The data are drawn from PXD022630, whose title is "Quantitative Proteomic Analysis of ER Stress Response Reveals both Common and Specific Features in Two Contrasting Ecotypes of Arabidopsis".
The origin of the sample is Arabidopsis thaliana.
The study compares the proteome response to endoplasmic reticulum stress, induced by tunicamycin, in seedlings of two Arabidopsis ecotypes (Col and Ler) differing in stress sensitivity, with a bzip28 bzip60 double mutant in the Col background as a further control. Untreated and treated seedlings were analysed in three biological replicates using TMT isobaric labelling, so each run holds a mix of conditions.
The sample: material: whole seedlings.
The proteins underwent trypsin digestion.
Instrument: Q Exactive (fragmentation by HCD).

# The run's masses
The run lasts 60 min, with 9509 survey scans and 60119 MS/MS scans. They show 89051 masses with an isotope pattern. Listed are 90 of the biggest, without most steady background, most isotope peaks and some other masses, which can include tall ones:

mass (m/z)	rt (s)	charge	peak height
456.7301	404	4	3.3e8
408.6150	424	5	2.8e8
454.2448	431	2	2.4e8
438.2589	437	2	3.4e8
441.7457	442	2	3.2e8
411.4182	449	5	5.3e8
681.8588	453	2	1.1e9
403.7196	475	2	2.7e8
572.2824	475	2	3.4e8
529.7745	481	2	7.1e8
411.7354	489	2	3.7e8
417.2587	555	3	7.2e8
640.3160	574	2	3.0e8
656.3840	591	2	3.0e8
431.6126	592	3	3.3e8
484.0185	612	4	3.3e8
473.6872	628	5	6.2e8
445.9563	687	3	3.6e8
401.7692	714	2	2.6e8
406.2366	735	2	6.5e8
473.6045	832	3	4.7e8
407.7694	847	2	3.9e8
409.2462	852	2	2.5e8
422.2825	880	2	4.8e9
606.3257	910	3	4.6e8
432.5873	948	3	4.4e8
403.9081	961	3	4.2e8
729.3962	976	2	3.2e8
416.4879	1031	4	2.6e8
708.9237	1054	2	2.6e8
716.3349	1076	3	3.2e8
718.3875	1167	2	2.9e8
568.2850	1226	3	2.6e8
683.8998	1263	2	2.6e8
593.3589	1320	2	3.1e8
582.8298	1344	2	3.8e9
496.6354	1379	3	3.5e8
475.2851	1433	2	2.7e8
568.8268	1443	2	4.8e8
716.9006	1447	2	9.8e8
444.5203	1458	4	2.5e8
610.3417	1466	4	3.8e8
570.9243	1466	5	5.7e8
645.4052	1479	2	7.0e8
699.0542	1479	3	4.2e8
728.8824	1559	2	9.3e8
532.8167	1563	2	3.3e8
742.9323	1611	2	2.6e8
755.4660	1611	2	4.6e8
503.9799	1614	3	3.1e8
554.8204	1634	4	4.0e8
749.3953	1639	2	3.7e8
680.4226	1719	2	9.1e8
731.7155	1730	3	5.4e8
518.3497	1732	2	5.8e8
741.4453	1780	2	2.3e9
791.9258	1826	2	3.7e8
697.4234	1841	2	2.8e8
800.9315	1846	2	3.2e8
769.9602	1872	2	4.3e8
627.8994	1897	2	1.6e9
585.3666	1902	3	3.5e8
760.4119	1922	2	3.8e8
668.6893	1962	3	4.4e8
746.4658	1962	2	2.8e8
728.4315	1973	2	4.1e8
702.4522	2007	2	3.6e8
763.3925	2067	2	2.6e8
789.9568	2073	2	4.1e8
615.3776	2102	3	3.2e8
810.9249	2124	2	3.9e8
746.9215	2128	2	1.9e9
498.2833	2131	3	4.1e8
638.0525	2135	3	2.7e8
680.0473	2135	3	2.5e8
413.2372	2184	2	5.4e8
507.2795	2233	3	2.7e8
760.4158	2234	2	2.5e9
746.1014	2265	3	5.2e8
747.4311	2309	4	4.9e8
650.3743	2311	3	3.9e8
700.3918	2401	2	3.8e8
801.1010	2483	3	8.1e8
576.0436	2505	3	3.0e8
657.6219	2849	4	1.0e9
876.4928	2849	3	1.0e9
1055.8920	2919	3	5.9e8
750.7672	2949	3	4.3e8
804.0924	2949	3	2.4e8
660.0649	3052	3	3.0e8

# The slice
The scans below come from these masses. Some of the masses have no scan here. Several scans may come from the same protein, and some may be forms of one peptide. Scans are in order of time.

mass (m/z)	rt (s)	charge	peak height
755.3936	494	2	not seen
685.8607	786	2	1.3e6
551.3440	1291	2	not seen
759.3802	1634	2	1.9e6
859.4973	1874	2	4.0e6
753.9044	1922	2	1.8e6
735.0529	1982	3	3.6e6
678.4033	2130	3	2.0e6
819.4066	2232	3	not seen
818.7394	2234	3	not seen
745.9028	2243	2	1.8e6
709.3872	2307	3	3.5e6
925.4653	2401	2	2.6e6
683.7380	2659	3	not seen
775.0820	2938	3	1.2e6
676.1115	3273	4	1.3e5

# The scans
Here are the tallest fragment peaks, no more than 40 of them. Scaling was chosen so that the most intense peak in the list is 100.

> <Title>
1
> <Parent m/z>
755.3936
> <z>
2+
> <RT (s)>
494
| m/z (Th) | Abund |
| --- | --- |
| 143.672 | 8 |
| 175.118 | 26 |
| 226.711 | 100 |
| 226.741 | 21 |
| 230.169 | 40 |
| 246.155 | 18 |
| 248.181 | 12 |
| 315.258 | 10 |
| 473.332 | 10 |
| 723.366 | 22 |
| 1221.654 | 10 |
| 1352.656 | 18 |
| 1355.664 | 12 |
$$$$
Top hit: no confident match

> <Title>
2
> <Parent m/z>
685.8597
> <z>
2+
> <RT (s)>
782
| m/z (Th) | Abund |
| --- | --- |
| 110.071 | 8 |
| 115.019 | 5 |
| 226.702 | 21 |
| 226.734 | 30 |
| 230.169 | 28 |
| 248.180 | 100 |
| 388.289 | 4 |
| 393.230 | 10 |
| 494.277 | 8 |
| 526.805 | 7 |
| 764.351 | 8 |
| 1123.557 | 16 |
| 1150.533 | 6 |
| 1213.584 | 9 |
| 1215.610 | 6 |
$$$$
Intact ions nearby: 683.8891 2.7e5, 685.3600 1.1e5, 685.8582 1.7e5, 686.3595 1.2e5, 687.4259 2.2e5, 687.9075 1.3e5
Top hit: (tmt)-YTLAMASAVTN [probable]
From: Peptide chain release factor PrfB1, chloroplastic (PRFB1, Q9LVY0)
Fragment assignments: 230.169 -> tag ion, 393.230 -> b1, 494.277 -> b2, 764.351 -> y8

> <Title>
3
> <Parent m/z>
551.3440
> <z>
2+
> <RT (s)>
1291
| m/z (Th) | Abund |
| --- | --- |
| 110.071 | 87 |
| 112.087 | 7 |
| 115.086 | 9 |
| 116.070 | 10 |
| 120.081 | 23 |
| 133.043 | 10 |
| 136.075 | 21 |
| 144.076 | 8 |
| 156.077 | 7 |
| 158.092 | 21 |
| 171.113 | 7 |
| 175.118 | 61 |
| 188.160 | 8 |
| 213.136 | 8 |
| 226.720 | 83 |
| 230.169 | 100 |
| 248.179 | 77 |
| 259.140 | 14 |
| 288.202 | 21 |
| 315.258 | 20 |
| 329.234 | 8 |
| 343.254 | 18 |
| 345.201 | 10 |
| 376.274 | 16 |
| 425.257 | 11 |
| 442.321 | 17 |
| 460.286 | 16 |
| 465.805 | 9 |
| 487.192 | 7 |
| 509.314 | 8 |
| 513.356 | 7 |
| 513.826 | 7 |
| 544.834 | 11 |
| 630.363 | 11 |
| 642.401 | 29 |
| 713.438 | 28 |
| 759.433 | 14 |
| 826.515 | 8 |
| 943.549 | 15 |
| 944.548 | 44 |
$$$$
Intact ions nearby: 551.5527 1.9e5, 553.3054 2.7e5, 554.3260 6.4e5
Top hit: (tmt)-IVAEALTR [confident]
From: General transcription and DNA repair factor IIH subunit TFB1-1 (TFB1-1, Q3ECP0) (or a close relative)
Fragment assignments: 112.087 -> imm R-NH3, 158.092 -> y1-NH3, 175.118 -> y1, 230.169 -> tag ion, 259.140 -> y2-NH3, 315.258 -> a1, 343.254 -> b1, 442.321 -> b2, 460.286 -> y4, 513.356 -> b3, 642.401 -> b4, 713.438 -> b5, 759.433 -> y7, 826.515 -> b6

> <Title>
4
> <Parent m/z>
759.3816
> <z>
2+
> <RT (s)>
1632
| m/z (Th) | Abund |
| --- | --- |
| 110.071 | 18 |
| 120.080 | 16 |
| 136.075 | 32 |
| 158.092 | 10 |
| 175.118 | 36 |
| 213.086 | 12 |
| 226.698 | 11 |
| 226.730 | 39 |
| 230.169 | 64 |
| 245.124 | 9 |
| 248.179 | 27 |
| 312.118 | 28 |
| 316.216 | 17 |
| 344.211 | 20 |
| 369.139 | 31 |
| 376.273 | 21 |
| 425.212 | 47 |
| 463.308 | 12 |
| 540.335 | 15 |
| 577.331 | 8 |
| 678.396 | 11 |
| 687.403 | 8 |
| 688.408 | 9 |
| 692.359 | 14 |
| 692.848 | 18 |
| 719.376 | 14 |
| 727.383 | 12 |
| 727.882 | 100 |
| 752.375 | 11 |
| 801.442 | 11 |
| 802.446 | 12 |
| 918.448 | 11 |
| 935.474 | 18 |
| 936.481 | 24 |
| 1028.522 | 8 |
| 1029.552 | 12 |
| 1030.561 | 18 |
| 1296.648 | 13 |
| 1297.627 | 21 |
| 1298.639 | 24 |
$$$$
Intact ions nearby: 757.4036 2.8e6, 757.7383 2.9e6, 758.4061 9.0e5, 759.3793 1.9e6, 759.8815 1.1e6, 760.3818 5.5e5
Top hit: (tmt)-NM(ox)LFNIDYSR [probable]
From: Pentatricopeptide repeat-containing protein At1g26460, mitochondrial (At1g26460, Q9FZD1)
Fragment assignments: 120.080 -> imm F, 136.075 -> imm Y, 158.092 -> y1-NH3, 175.118 -> y1, 230.169 -> tag ion, 245.124 -> y2-NH3, 316.216 -> a1, 344.211 -> b1, 425.212 -> y3, 540.335 -> b3-CH4SO, 687.403 -> b4-CH4SO, 727.383 -> precursor-CH4SO(2+), 801.442 -> b5-CH4SO, 1029.552 -> b7-CH4SO

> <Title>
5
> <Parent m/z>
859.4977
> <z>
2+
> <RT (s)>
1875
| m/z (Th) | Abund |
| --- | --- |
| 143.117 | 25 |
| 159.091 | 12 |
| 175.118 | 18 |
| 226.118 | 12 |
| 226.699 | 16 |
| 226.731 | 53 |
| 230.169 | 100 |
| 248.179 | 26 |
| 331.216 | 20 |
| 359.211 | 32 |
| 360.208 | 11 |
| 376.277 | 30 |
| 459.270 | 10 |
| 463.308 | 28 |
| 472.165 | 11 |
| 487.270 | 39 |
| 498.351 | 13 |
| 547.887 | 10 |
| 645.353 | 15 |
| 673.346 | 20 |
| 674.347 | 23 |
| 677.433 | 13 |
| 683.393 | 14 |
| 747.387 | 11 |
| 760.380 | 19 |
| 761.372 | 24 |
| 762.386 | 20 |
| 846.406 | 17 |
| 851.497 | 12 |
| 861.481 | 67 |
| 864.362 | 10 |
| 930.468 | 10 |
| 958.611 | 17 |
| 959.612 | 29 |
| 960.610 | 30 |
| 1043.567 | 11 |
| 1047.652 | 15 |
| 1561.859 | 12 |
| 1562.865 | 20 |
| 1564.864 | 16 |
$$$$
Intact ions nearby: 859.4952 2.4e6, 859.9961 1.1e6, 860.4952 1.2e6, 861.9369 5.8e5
Top hit: (tmt)-EQWSPALTISK(tmt) [confident]
From: Ubiquitin-conjugating enzyme E2 28 (UBC28, Q94F47) (or a close relative)
Fragment assignments: 159.091 -> imm W, 230.169 -> tag ion, 331.216 -> a1, 359.211 -> b1, 360.208 -> b1 13C, 376.277 -> y1, 459.270 -> a2, 463.308 -> y2, 487.270 -> b2, 645.353 -> a3, 673.346 -> b3, 677.433 -> y4, 760.380 -> b4, 958.611 -> y7

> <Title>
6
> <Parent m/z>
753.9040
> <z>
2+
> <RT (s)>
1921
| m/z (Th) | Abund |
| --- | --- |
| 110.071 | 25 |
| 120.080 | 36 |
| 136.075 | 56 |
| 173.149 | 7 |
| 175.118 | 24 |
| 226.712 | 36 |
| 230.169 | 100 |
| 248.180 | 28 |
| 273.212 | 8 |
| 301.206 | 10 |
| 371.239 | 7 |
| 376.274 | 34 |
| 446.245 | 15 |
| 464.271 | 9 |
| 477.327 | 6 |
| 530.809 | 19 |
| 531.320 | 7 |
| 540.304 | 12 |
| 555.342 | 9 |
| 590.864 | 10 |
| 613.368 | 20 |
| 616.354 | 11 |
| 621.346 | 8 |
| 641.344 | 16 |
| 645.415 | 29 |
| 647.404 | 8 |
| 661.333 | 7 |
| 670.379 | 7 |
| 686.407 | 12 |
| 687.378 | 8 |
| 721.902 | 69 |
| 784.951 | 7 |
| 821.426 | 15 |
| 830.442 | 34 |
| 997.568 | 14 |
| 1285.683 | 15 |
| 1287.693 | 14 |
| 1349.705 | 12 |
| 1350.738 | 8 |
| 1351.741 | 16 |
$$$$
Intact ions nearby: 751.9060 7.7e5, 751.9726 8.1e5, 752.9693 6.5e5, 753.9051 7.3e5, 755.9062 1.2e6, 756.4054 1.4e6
Top hit: (tmt)-TDGLVDLEM(ox)LR [probable]
From: Cysteine desulfurase, mitochondrial (NIFS1, O49543)
Fragment assignments: 175.118 -> y1, 230.169 -> tag ion, 371.239 -> y3-CH4SO, 446.245 -> b2, 613.368 -> y5-CH4SO, 616.354 -> b4, 721.902 -> precursor-CH4SO(2+), 830.442 -> b6, 997.568 -> y9-CH4SO

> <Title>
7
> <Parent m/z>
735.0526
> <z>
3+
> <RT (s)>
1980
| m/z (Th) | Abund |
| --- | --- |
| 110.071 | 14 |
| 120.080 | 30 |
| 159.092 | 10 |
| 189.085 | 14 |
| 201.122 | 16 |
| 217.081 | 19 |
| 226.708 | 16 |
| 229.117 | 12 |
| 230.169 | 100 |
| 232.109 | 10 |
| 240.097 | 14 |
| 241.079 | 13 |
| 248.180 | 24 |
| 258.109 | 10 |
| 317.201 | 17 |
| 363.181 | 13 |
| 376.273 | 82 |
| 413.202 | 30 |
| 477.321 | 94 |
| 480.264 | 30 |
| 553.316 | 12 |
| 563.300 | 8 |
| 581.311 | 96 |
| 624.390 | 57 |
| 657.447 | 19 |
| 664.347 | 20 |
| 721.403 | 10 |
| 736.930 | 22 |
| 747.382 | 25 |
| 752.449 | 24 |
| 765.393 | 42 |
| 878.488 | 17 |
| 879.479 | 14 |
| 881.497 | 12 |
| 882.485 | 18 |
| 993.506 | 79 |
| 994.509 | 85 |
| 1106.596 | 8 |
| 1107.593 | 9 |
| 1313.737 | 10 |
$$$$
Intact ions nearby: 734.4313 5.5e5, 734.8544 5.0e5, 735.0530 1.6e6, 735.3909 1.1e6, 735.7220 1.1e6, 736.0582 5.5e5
Top hit: (tmt)-SYTPSLDLSEEQFTK(tmt) [confident]
From: Anthranilate synthase alpha subunit 2, chloroplastic (ASA2, P32069)
Fragment assignments: 120.080 -> imm F, 189.085 -> internal SE-CO, 201.122 -> internal SL, 217.081 -> internal SE, 229.117 -> internal LD, 230.169 -> tag ion, 240.097 -> internal EQ-H2O, 258.109 -> internal EQ, 317.201 -> b1, 376.273 -> y1, 413.202 -> internal PSLD, 477.321 -> y2, 480.264 -> b2, 553.316 -> a3, 563.300 -> b3-H2O, 581.311 -> b3, 624.390 -> y3, 747.382 -> b5-H2O, 752.449 -> y4, 765.393 -> b5, 878.488 -> b6, 879.479 -> b6 13C, 881.497 -> y5, 993.506 -> b7, 994.509 -> b7 13C, 1106.596 -> b8, 1107.593 -> b8 13C

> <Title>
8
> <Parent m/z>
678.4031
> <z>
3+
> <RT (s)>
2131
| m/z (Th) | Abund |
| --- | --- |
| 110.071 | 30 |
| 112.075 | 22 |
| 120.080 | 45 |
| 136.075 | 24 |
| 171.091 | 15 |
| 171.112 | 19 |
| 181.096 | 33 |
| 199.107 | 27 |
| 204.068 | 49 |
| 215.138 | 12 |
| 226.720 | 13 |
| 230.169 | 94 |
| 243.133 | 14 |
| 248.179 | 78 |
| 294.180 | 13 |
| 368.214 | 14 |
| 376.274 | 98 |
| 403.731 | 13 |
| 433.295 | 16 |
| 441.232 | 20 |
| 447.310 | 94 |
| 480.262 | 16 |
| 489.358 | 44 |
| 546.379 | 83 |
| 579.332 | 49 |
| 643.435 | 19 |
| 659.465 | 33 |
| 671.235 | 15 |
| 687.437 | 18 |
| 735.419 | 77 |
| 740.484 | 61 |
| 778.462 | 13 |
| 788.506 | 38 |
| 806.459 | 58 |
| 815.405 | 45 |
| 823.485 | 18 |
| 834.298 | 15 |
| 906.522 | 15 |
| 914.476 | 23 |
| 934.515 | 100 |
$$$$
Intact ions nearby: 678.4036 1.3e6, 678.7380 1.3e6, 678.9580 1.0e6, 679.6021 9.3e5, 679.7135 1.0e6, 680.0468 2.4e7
Top hit: (tmt)-YSVVGAQPTIEIVAK(tmt) [confident]
From: Anthranilate synthase alpha subunit 2, chloroplastic (ASA2, P32069)
Fragment assignments: 136.075 -> imm Y, 171.112 -> internal VA, 181.096 -> internal PT-H2O, 199.107 -> internal PT, 215.138 -> internal TI, 230.169 -> tag ion, 243.133 -> internal IE, 376.274 -> y1, 441.232 -> internal PTIE, 447.310 -> y2, 480.262 -> b2, 546.379 -> y3, 579.332 -> b3, 659.465 -> y4, 735.419 -> b5, 778.462 -> a6, 788.506 -> y5, 806.459 -> b6, 906.522 -> a7, 934.515 -> b7

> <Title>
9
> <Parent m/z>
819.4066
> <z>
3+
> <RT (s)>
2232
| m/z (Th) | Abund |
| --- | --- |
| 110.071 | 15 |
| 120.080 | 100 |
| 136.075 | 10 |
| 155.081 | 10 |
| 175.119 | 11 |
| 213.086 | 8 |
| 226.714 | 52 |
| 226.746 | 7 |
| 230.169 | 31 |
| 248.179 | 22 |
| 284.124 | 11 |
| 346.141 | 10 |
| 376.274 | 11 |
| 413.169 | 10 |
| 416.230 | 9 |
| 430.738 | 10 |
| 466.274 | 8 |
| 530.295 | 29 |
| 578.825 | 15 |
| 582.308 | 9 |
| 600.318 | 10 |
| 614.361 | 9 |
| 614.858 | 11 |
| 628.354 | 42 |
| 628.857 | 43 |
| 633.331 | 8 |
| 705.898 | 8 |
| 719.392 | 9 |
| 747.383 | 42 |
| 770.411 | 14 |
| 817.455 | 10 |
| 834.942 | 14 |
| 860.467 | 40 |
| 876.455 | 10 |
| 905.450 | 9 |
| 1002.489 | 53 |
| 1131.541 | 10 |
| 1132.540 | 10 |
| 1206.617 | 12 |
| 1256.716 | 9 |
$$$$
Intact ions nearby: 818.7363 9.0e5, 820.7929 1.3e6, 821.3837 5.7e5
Top hit: (tmt)-DAPSFLFESVEPGSQSSNIGR via the M+3 peak [probable]
From: Anthranilate synthase alpha subunit 2, chloroplastic (ASA2, P32069)
Fragment assignments: 120.080 -> imm F, 175.119 -> y1, 230.169 -> tag ion, 284.124 -> internal EPG, 416.230 -> b2, 582.308 -> b4-H2O, 600.318 -> b4, 633.331 -> y6, 719.392 -> a5, 747.383 -> b5, 860.467 -> b6, 905.450 -> y9, 1002.489 -> y10, 1131.541 -> y11, 1132.540 -> y11 13C

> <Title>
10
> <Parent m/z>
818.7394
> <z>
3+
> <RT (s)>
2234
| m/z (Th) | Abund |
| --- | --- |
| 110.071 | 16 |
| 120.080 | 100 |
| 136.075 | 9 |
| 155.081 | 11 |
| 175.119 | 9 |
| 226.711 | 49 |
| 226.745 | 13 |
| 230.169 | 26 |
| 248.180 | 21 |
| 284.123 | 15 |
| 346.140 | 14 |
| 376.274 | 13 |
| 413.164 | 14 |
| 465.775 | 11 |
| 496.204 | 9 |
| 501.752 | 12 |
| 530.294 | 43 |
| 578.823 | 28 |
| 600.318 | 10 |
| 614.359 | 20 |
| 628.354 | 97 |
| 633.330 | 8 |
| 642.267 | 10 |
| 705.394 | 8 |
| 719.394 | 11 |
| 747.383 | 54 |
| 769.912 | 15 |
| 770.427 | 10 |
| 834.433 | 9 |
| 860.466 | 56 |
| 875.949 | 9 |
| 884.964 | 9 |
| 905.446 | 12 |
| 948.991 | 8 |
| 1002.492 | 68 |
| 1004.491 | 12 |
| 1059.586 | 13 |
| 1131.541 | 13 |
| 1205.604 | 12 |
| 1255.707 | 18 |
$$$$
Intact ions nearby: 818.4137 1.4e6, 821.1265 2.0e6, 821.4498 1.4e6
Top hit: (tmt)-DAPSFLFESVEPGSQSSNIGR via the M+1 peak [probable]
From: Anthranilate synthase alpha subunit 2, chloroplastic (ASA2, P32069)
Fragment assignments: 120.080 -> imm F, 175.119 -> y1, 230.169 -> tag ion, 284.123 -> internal EPG, 501.752 -> y10(2+), 600.318 -> b4, 633.330 -> y6, 719.394 -> a5, 747.383 -> b5, 860.466 -> b6, 905.446 -> y9, 1002.492 -> y10, 1131.541 -> y11, 1205.604 -> b9-H2O

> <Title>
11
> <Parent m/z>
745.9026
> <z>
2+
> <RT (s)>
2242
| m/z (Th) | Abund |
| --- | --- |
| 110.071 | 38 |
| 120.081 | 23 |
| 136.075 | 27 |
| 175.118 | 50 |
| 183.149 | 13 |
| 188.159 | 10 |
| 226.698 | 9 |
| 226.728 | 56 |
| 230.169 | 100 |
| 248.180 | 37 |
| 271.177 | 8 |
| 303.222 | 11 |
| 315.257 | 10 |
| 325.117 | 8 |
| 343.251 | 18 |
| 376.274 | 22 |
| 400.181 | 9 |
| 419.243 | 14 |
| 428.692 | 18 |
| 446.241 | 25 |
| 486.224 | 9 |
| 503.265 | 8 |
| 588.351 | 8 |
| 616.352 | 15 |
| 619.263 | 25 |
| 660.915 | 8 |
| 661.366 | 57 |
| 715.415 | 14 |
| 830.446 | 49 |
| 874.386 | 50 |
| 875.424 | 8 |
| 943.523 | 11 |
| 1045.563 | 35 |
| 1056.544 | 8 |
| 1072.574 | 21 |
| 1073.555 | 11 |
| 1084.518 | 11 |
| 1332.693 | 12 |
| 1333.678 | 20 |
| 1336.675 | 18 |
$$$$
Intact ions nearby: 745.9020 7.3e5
Compared with scan 6, this peptide measures about 16.00 Da lighter. The peaks in common include scan 6's b2, b4, b6 and y1.
Top hit: (tmt)-TDGLVDLEMLR [confident]
From: Cysteine desulfurase, mitochondrial (NIFS1, O49543)
Fragment assignments: 175.118 -> y1, 230.169 -> tag ion, 271.177 -> y2-NH3, 303.222 -> a1, 419.243 -> y3, 446.241 -> b2, 503.265 -> b3, 588.351 -> a4, 616.352 -> b4, 661.366 -> y5, 715.415 -> b5, 830.446 -> b6, 943.523 -> b7, 1045.563 -> y9, 1072.574 -> b8

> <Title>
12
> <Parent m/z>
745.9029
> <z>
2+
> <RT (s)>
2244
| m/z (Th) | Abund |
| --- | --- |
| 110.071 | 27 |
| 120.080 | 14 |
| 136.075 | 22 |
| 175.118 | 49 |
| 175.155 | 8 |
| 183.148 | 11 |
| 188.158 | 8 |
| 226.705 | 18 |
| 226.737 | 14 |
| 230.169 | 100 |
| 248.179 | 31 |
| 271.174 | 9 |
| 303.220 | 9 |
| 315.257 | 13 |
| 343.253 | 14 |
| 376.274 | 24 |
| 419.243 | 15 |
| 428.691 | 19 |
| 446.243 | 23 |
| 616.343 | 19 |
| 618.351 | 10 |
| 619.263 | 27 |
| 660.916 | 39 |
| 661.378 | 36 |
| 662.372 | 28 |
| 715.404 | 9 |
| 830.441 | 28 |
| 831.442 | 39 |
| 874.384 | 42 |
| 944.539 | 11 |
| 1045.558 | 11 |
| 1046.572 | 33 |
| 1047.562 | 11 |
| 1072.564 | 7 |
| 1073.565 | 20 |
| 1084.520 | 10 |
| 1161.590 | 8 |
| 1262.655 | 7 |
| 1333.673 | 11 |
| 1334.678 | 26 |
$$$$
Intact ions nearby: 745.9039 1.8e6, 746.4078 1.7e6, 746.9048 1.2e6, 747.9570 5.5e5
Same precursor as scan 11 and at about the same time. Shared peaks include that scan's b4, b5, b6, b8, y1, y3, y5 and y9.
Top hit: (tmt)-TDGLVDLEMLR [confident]
From: Cysteine desulfurase, mitochondrial (NIFS1, O49543)
Fragment assignments: 175.118 -> y1, 230.169 -> tag ion, 271.174 -> y2-NH3, 303.220 -> a1, 419.243 -> y3, 446.243 -> b2, 616.343 -> b4, 661.378 -> y5, 662.372 -> y5 13C, 715.404 -> b5, 830.441 -> b6, 1045.558 -> y9, 1072.564 -> b8

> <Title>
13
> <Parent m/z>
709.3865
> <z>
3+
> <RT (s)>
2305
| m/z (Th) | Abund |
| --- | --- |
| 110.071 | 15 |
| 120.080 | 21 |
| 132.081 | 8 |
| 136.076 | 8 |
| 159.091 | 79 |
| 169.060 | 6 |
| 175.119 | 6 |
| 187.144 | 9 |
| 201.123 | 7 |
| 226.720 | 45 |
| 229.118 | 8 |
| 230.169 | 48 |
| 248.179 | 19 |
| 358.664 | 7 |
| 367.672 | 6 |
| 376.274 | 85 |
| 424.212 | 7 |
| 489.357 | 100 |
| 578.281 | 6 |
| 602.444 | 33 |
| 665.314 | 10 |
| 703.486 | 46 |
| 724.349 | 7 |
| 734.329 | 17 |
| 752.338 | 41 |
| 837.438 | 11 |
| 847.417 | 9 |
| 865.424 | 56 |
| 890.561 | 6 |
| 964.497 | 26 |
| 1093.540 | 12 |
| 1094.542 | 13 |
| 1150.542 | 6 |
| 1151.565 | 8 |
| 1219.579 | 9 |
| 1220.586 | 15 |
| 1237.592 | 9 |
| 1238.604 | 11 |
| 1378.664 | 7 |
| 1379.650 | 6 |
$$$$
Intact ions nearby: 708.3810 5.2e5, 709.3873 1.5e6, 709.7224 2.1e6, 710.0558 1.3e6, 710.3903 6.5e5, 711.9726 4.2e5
Top hit: (tmt)-TC(cam)SSSLVEGSWTILK(tmt) [confident]
From: Pentatricopeptide repeat-containing protein At1g26460, mitochondrial (At1g26460, Q9FZD1)
Fragment assignments: 159.091 -> imm W, 201.123 -> internal SL, 229.118 -> internal VE, 230.169 -> tag ion, 376.274 -> y1, 489.357 -> y2, 578.281 -> b3, 602.444 -> y3, 665.314 -> b4, 703.486 -> y4, 724.349 -> a5, 734.329 -> b5-H2O, 752.338 -> b5, 837.438 -> a6, 847.417 -> b6-H2O, 865.424 -> b6, 964.497 -> b7, 1093.540 -> b8, 1094.542 -> b8 13C, 1150.542 -> b9, 1219.579 -> b10-H2O, 1237.592 -> b10, 1238.604 -> b10 13C

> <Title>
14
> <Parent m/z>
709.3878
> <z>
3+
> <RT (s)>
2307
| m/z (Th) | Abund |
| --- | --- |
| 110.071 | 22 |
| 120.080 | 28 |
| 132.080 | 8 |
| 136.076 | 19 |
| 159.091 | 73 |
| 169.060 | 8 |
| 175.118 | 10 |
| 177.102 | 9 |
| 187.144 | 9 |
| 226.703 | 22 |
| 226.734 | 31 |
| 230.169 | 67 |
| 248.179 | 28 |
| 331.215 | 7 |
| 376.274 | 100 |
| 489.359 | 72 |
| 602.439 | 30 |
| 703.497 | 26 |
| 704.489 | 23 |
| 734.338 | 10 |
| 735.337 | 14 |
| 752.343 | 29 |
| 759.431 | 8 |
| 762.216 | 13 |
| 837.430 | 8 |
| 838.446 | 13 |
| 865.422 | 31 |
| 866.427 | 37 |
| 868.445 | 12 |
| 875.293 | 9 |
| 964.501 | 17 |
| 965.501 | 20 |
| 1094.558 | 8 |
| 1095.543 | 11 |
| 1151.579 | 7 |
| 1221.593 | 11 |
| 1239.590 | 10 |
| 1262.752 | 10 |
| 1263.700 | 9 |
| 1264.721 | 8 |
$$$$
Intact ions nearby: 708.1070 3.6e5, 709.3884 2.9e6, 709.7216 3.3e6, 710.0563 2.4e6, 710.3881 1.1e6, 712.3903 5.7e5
Same precursor as scan 13 and at about the same time. Recurring here: scan 13's b5, b6, b7, y1, y2, y3 and y4.
Top hit: (tmt)-TC(cam)SSSLVEGSWTILK(tmt) [confident]
From: Pentatricopeptide repeat-containing protein At1g26460, mitochondrial (At1g26460, Q9FZD1)
Fragment assignments: 159.091 -> imm W, 230.169 -> tag ion, 331.215 -> b1, 376.274 -> y1, 489.359 -> y2, 602.439 -> y3, 703.497 -> y4, 704.489 -> y4 13C, 734.338 -> b5-H2O, 752.343 -> b5, 837.430 -> a6, 865.422 -> b6, 964.501 -> b7, 965.501 -> b7 13C

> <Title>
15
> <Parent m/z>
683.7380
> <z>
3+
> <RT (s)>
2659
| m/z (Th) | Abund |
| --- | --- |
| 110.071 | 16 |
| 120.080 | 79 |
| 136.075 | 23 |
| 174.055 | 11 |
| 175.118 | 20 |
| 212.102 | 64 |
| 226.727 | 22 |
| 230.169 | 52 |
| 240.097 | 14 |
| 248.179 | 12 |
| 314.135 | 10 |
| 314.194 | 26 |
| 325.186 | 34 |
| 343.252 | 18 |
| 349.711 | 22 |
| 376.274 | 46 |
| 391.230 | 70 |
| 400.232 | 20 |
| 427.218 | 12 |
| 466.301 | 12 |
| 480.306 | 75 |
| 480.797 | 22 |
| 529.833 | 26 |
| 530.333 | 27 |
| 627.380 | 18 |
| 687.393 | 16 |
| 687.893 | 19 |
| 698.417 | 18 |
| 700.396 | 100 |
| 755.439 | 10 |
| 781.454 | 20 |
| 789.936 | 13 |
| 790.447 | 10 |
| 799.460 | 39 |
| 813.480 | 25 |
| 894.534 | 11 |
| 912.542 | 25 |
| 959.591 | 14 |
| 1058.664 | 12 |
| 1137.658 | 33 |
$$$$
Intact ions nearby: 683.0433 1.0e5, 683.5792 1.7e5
Top hit: (tmt)-IHFATLPNIIPSELVR [confident]
From: UDP-glycosyltransferase 87A1 (UGT87A1, O64732)
Fragment assignments: 110.071 -> imm H, 120.080 -> imm F, 175.118 -> y1, 212.102 -> internal PN, 230.169 -> tag ion, 314.135 -> internal PSE, 314.194 -> b3(2+), 325.186 -> internal LPN, 343.252 -> b1, 349.711 -> b4(2+), 391.230 -> b5-H2O(2+), 400.232 -> b5(2+), 427.218 -> internal IPSE, 480.306 -> b2, 627.380 -> b3, 698.417 -> b4, 700.396 -> y6, 781.454 -> b5-H2O, 799.460 -> b5, 813.480 -> y7, 894.534 -> b6-H2O, 912.542 -> b6, 1137.658 -> y10

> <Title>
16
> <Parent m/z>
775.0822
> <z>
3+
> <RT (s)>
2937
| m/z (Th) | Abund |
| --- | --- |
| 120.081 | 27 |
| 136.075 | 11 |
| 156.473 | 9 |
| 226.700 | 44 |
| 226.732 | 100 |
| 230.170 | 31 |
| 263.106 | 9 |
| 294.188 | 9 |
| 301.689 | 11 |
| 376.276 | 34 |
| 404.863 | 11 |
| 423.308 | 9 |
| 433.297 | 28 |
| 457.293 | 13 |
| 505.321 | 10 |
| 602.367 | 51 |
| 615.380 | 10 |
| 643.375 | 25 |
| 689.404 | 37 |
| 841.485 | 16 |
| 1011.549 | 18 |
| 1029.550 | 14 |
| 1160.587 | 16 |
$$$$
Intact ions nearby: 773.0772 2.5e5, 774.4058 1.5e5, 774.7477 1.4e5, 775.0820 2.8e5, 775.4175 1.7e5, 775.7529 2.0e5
Top hit: (tmt)-LNWPTSTMIFDVSPEK(tmt) [confident]
From: non-specific serine/threonine protein kinase (AT9943_LOCUS14639, A0A7G2EVH9)
Fragment assignments: 120.081 -> imm F, 230.170 -> tag ion, 263.106 -> internal FD, 301.689 -> y3(2+), 376.276 -> y1, 457.293 -> b2, 505.321 -> y2, 602.367 -> y3, 615.380 -> a3, 643.375 -> b3, 689.404 -> y4, 841.485 -> b5, 1011.549 -> b7-H2O, 1029.550 -> b7, 1160.587 -> b8

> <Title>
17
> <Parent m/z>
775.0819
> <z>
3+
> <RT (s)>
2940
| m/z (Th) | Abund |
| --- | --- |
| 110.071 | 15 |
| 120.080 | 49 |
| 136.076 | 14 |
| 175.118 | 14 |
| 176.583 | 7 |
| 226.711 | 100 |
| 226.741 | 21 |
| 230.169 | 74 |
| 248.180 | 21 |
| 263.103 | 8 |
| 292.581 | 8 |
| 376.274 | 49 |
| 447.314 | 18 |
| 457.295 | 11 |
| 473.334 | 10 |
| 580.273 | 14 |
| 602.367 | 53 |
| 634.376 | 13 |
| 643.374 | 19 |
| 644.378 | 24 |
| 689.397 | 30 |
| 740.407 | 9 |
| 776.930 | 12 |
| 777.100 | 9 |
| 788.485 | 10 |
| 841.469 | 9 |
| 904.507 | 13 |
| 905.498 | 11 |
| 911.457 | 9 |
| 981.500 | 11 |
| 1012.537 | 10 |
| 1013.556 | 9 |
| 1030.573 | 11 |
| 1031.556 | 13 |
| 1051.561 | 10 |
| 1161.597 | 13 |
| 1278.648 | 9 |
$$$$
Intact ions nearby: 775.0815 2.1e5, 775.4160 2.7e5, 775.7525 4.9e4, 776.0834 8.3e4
The same precursor as scan 16 and at about the same time. The peaks in common include that scan's b2, b3, b5, y1, y3 and y4.
Top hit: (tmt)-LNWPTSTMIFDVSPEK(tmt) [confident]
From: non-specific serine/threonine protein kinase (AT9943_LOCUS14639, A0A7G2EVH9)
Fragment assignments: 120.080 -> imm F, 230.169 -> tag ion, 376.274 -> y1, 457.295 -> b2, 602.367 -> y3, 643.374 -> b3, 689.397 -> y4, 841.469 -> b5, 1012.537 -> b7-NH3, 1013.556 -> b7-NH3 13C

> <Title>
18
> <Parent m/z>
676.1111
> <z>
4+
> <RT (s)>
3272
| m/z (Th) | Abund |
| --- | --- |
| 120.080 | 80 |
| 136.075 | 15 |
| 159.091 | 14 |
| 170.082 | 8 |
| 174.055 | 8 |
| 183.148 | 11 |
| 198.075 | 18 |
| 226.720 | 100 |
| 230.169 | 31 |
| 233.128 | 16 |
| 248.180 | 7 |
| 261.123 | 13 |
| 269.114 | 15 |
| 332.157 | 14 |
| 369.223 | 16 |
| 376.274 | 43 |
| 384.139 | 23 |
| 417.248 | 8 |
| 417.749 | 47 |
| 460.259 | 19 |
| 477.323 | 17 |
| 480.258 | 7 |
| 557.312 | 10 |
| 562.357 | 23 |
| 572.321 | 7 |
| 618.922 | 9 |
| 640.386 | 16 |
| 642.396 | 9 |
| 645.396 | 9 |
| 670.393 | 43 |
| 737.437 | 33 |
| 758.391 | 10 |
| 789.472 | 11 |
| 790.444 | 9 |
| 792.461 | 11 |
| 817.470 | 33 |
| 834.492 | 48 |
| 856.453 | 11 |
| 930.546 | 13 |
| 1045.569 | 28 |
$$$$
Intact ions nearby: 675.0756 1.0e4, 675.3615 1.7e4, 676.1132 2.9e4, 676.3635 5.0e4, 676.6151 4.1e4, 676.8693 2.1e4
Top hit: (tmt)-TEPLFIDPYAAC(cam)FLPPYTK(tmt) [confident]
From: non-specific serine/threonine protein kinase (AT9943_LOCUS14639, A0A7G2EVH9)
Fragment assignments: 120.080 -> imm F, 136.075 -> imm Y, 230.169 -> tag ion, 233.128 -> internal PY-CO, 261.123 -> internal PY, 332.157 -> internal PYA, 369.223 -> y4(2+), 376.274 -> y1, 417.749 -> y5(2+), 460.259 -> b2, 477.323 -> y2, 557.312 -> b3, 640.386 -> y3, 642.396 -> a4, 670.393 -> b4, 737.437 -> y4, 789.472 -> a5, 817.470 -> b5, 834.492 -> y5, 930.546 -> b6, 1045.569 -> b7

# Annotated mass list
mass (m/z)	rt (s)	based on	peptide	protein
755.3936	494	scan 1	unlabelled	-
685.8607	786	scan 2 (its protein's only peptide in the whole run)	(tmt)-YTLAMASAVTN	PRFB1 (rests on one peptide)
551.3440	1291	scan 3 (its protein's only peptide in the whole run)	(tmt)-IVAEALTR	TFB1-1 (or a close relative) (rests on one peptide)
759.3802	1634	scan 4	(tmt)-NM(ox)LFNIDYSR	At1g26460
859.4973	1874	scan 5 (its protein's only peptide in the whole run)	(tmt)-EQWSPALTISK(tmt)	UBC28 (or a close relative) (rests on one peptide)
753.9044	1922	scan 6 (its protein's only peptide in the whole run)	(tmt)-TDGLVDLEM(ox)LR	NIFS1 (rests on one peptide)
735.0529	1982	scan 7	(tmt)-SYTPSLDLSEEQFTK(tmt)	ASA2
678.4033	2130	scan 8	(tmt)-YSVVGAQPTIEIVAK(tmt)	ASA2
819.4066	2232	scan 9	(tmt)-DAPSFLFESVEPGSQSSNIGR via the M+3 peak	ASA2
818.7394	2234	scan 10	(tmt)-DAPSFLFESVEPGSQSSNIGR via the M+1 peak	ASA2
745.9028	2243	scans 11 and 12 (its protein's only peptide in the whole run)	(tmt)-TDGLVDLEMLR	NIFS1 (rests on one peptide)
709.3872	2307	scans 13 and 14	(tmt)-TC(cam)SSSLVEGSWTILK(tmt)	At1g26460
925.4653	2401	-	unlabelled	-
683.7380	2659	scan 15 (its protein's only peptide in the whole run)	(tmt)-IHFATLPNIIPSELVR	UGT87A1 (rests on one peptide)
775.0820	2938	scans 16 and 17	(tmt)-LNWPTSTMIFDVSPEK(tmt)	non-specific serine/threonine protein kinase (A0A7G2EVH9)
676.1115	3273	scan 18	(tmt)-TEPLFIDPYAAC(cam)FLPPYTK(tmt)	non-specific serine/threonine protein kinase (A0A7G2EVH9)

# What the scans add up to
- Scans 4, 13 and 14: 2 peptides of Pentatricopeptide repeat-containing protein At1g26460, mitochondrial (At1g26460, Q9FZD1). These scans cover residues 361-375 and 615-624 of its 630 residues.
- Scans 7, 8, 9 and 10: 3 peptides of Anthranilate synthase alpha subunit 2, chloroplastic (ASA2, P32069). These scans cover residues 70-84 and 122-157 of its 621 residues.
- Scans 16, 17 and 18: 2 peptides of non-specific serine/threonine protein kinase (AT9943_LOCUS14639, A0A7G2EVH9). These scans cover residues 960-978 and 1028-1043 of its 1212 residues.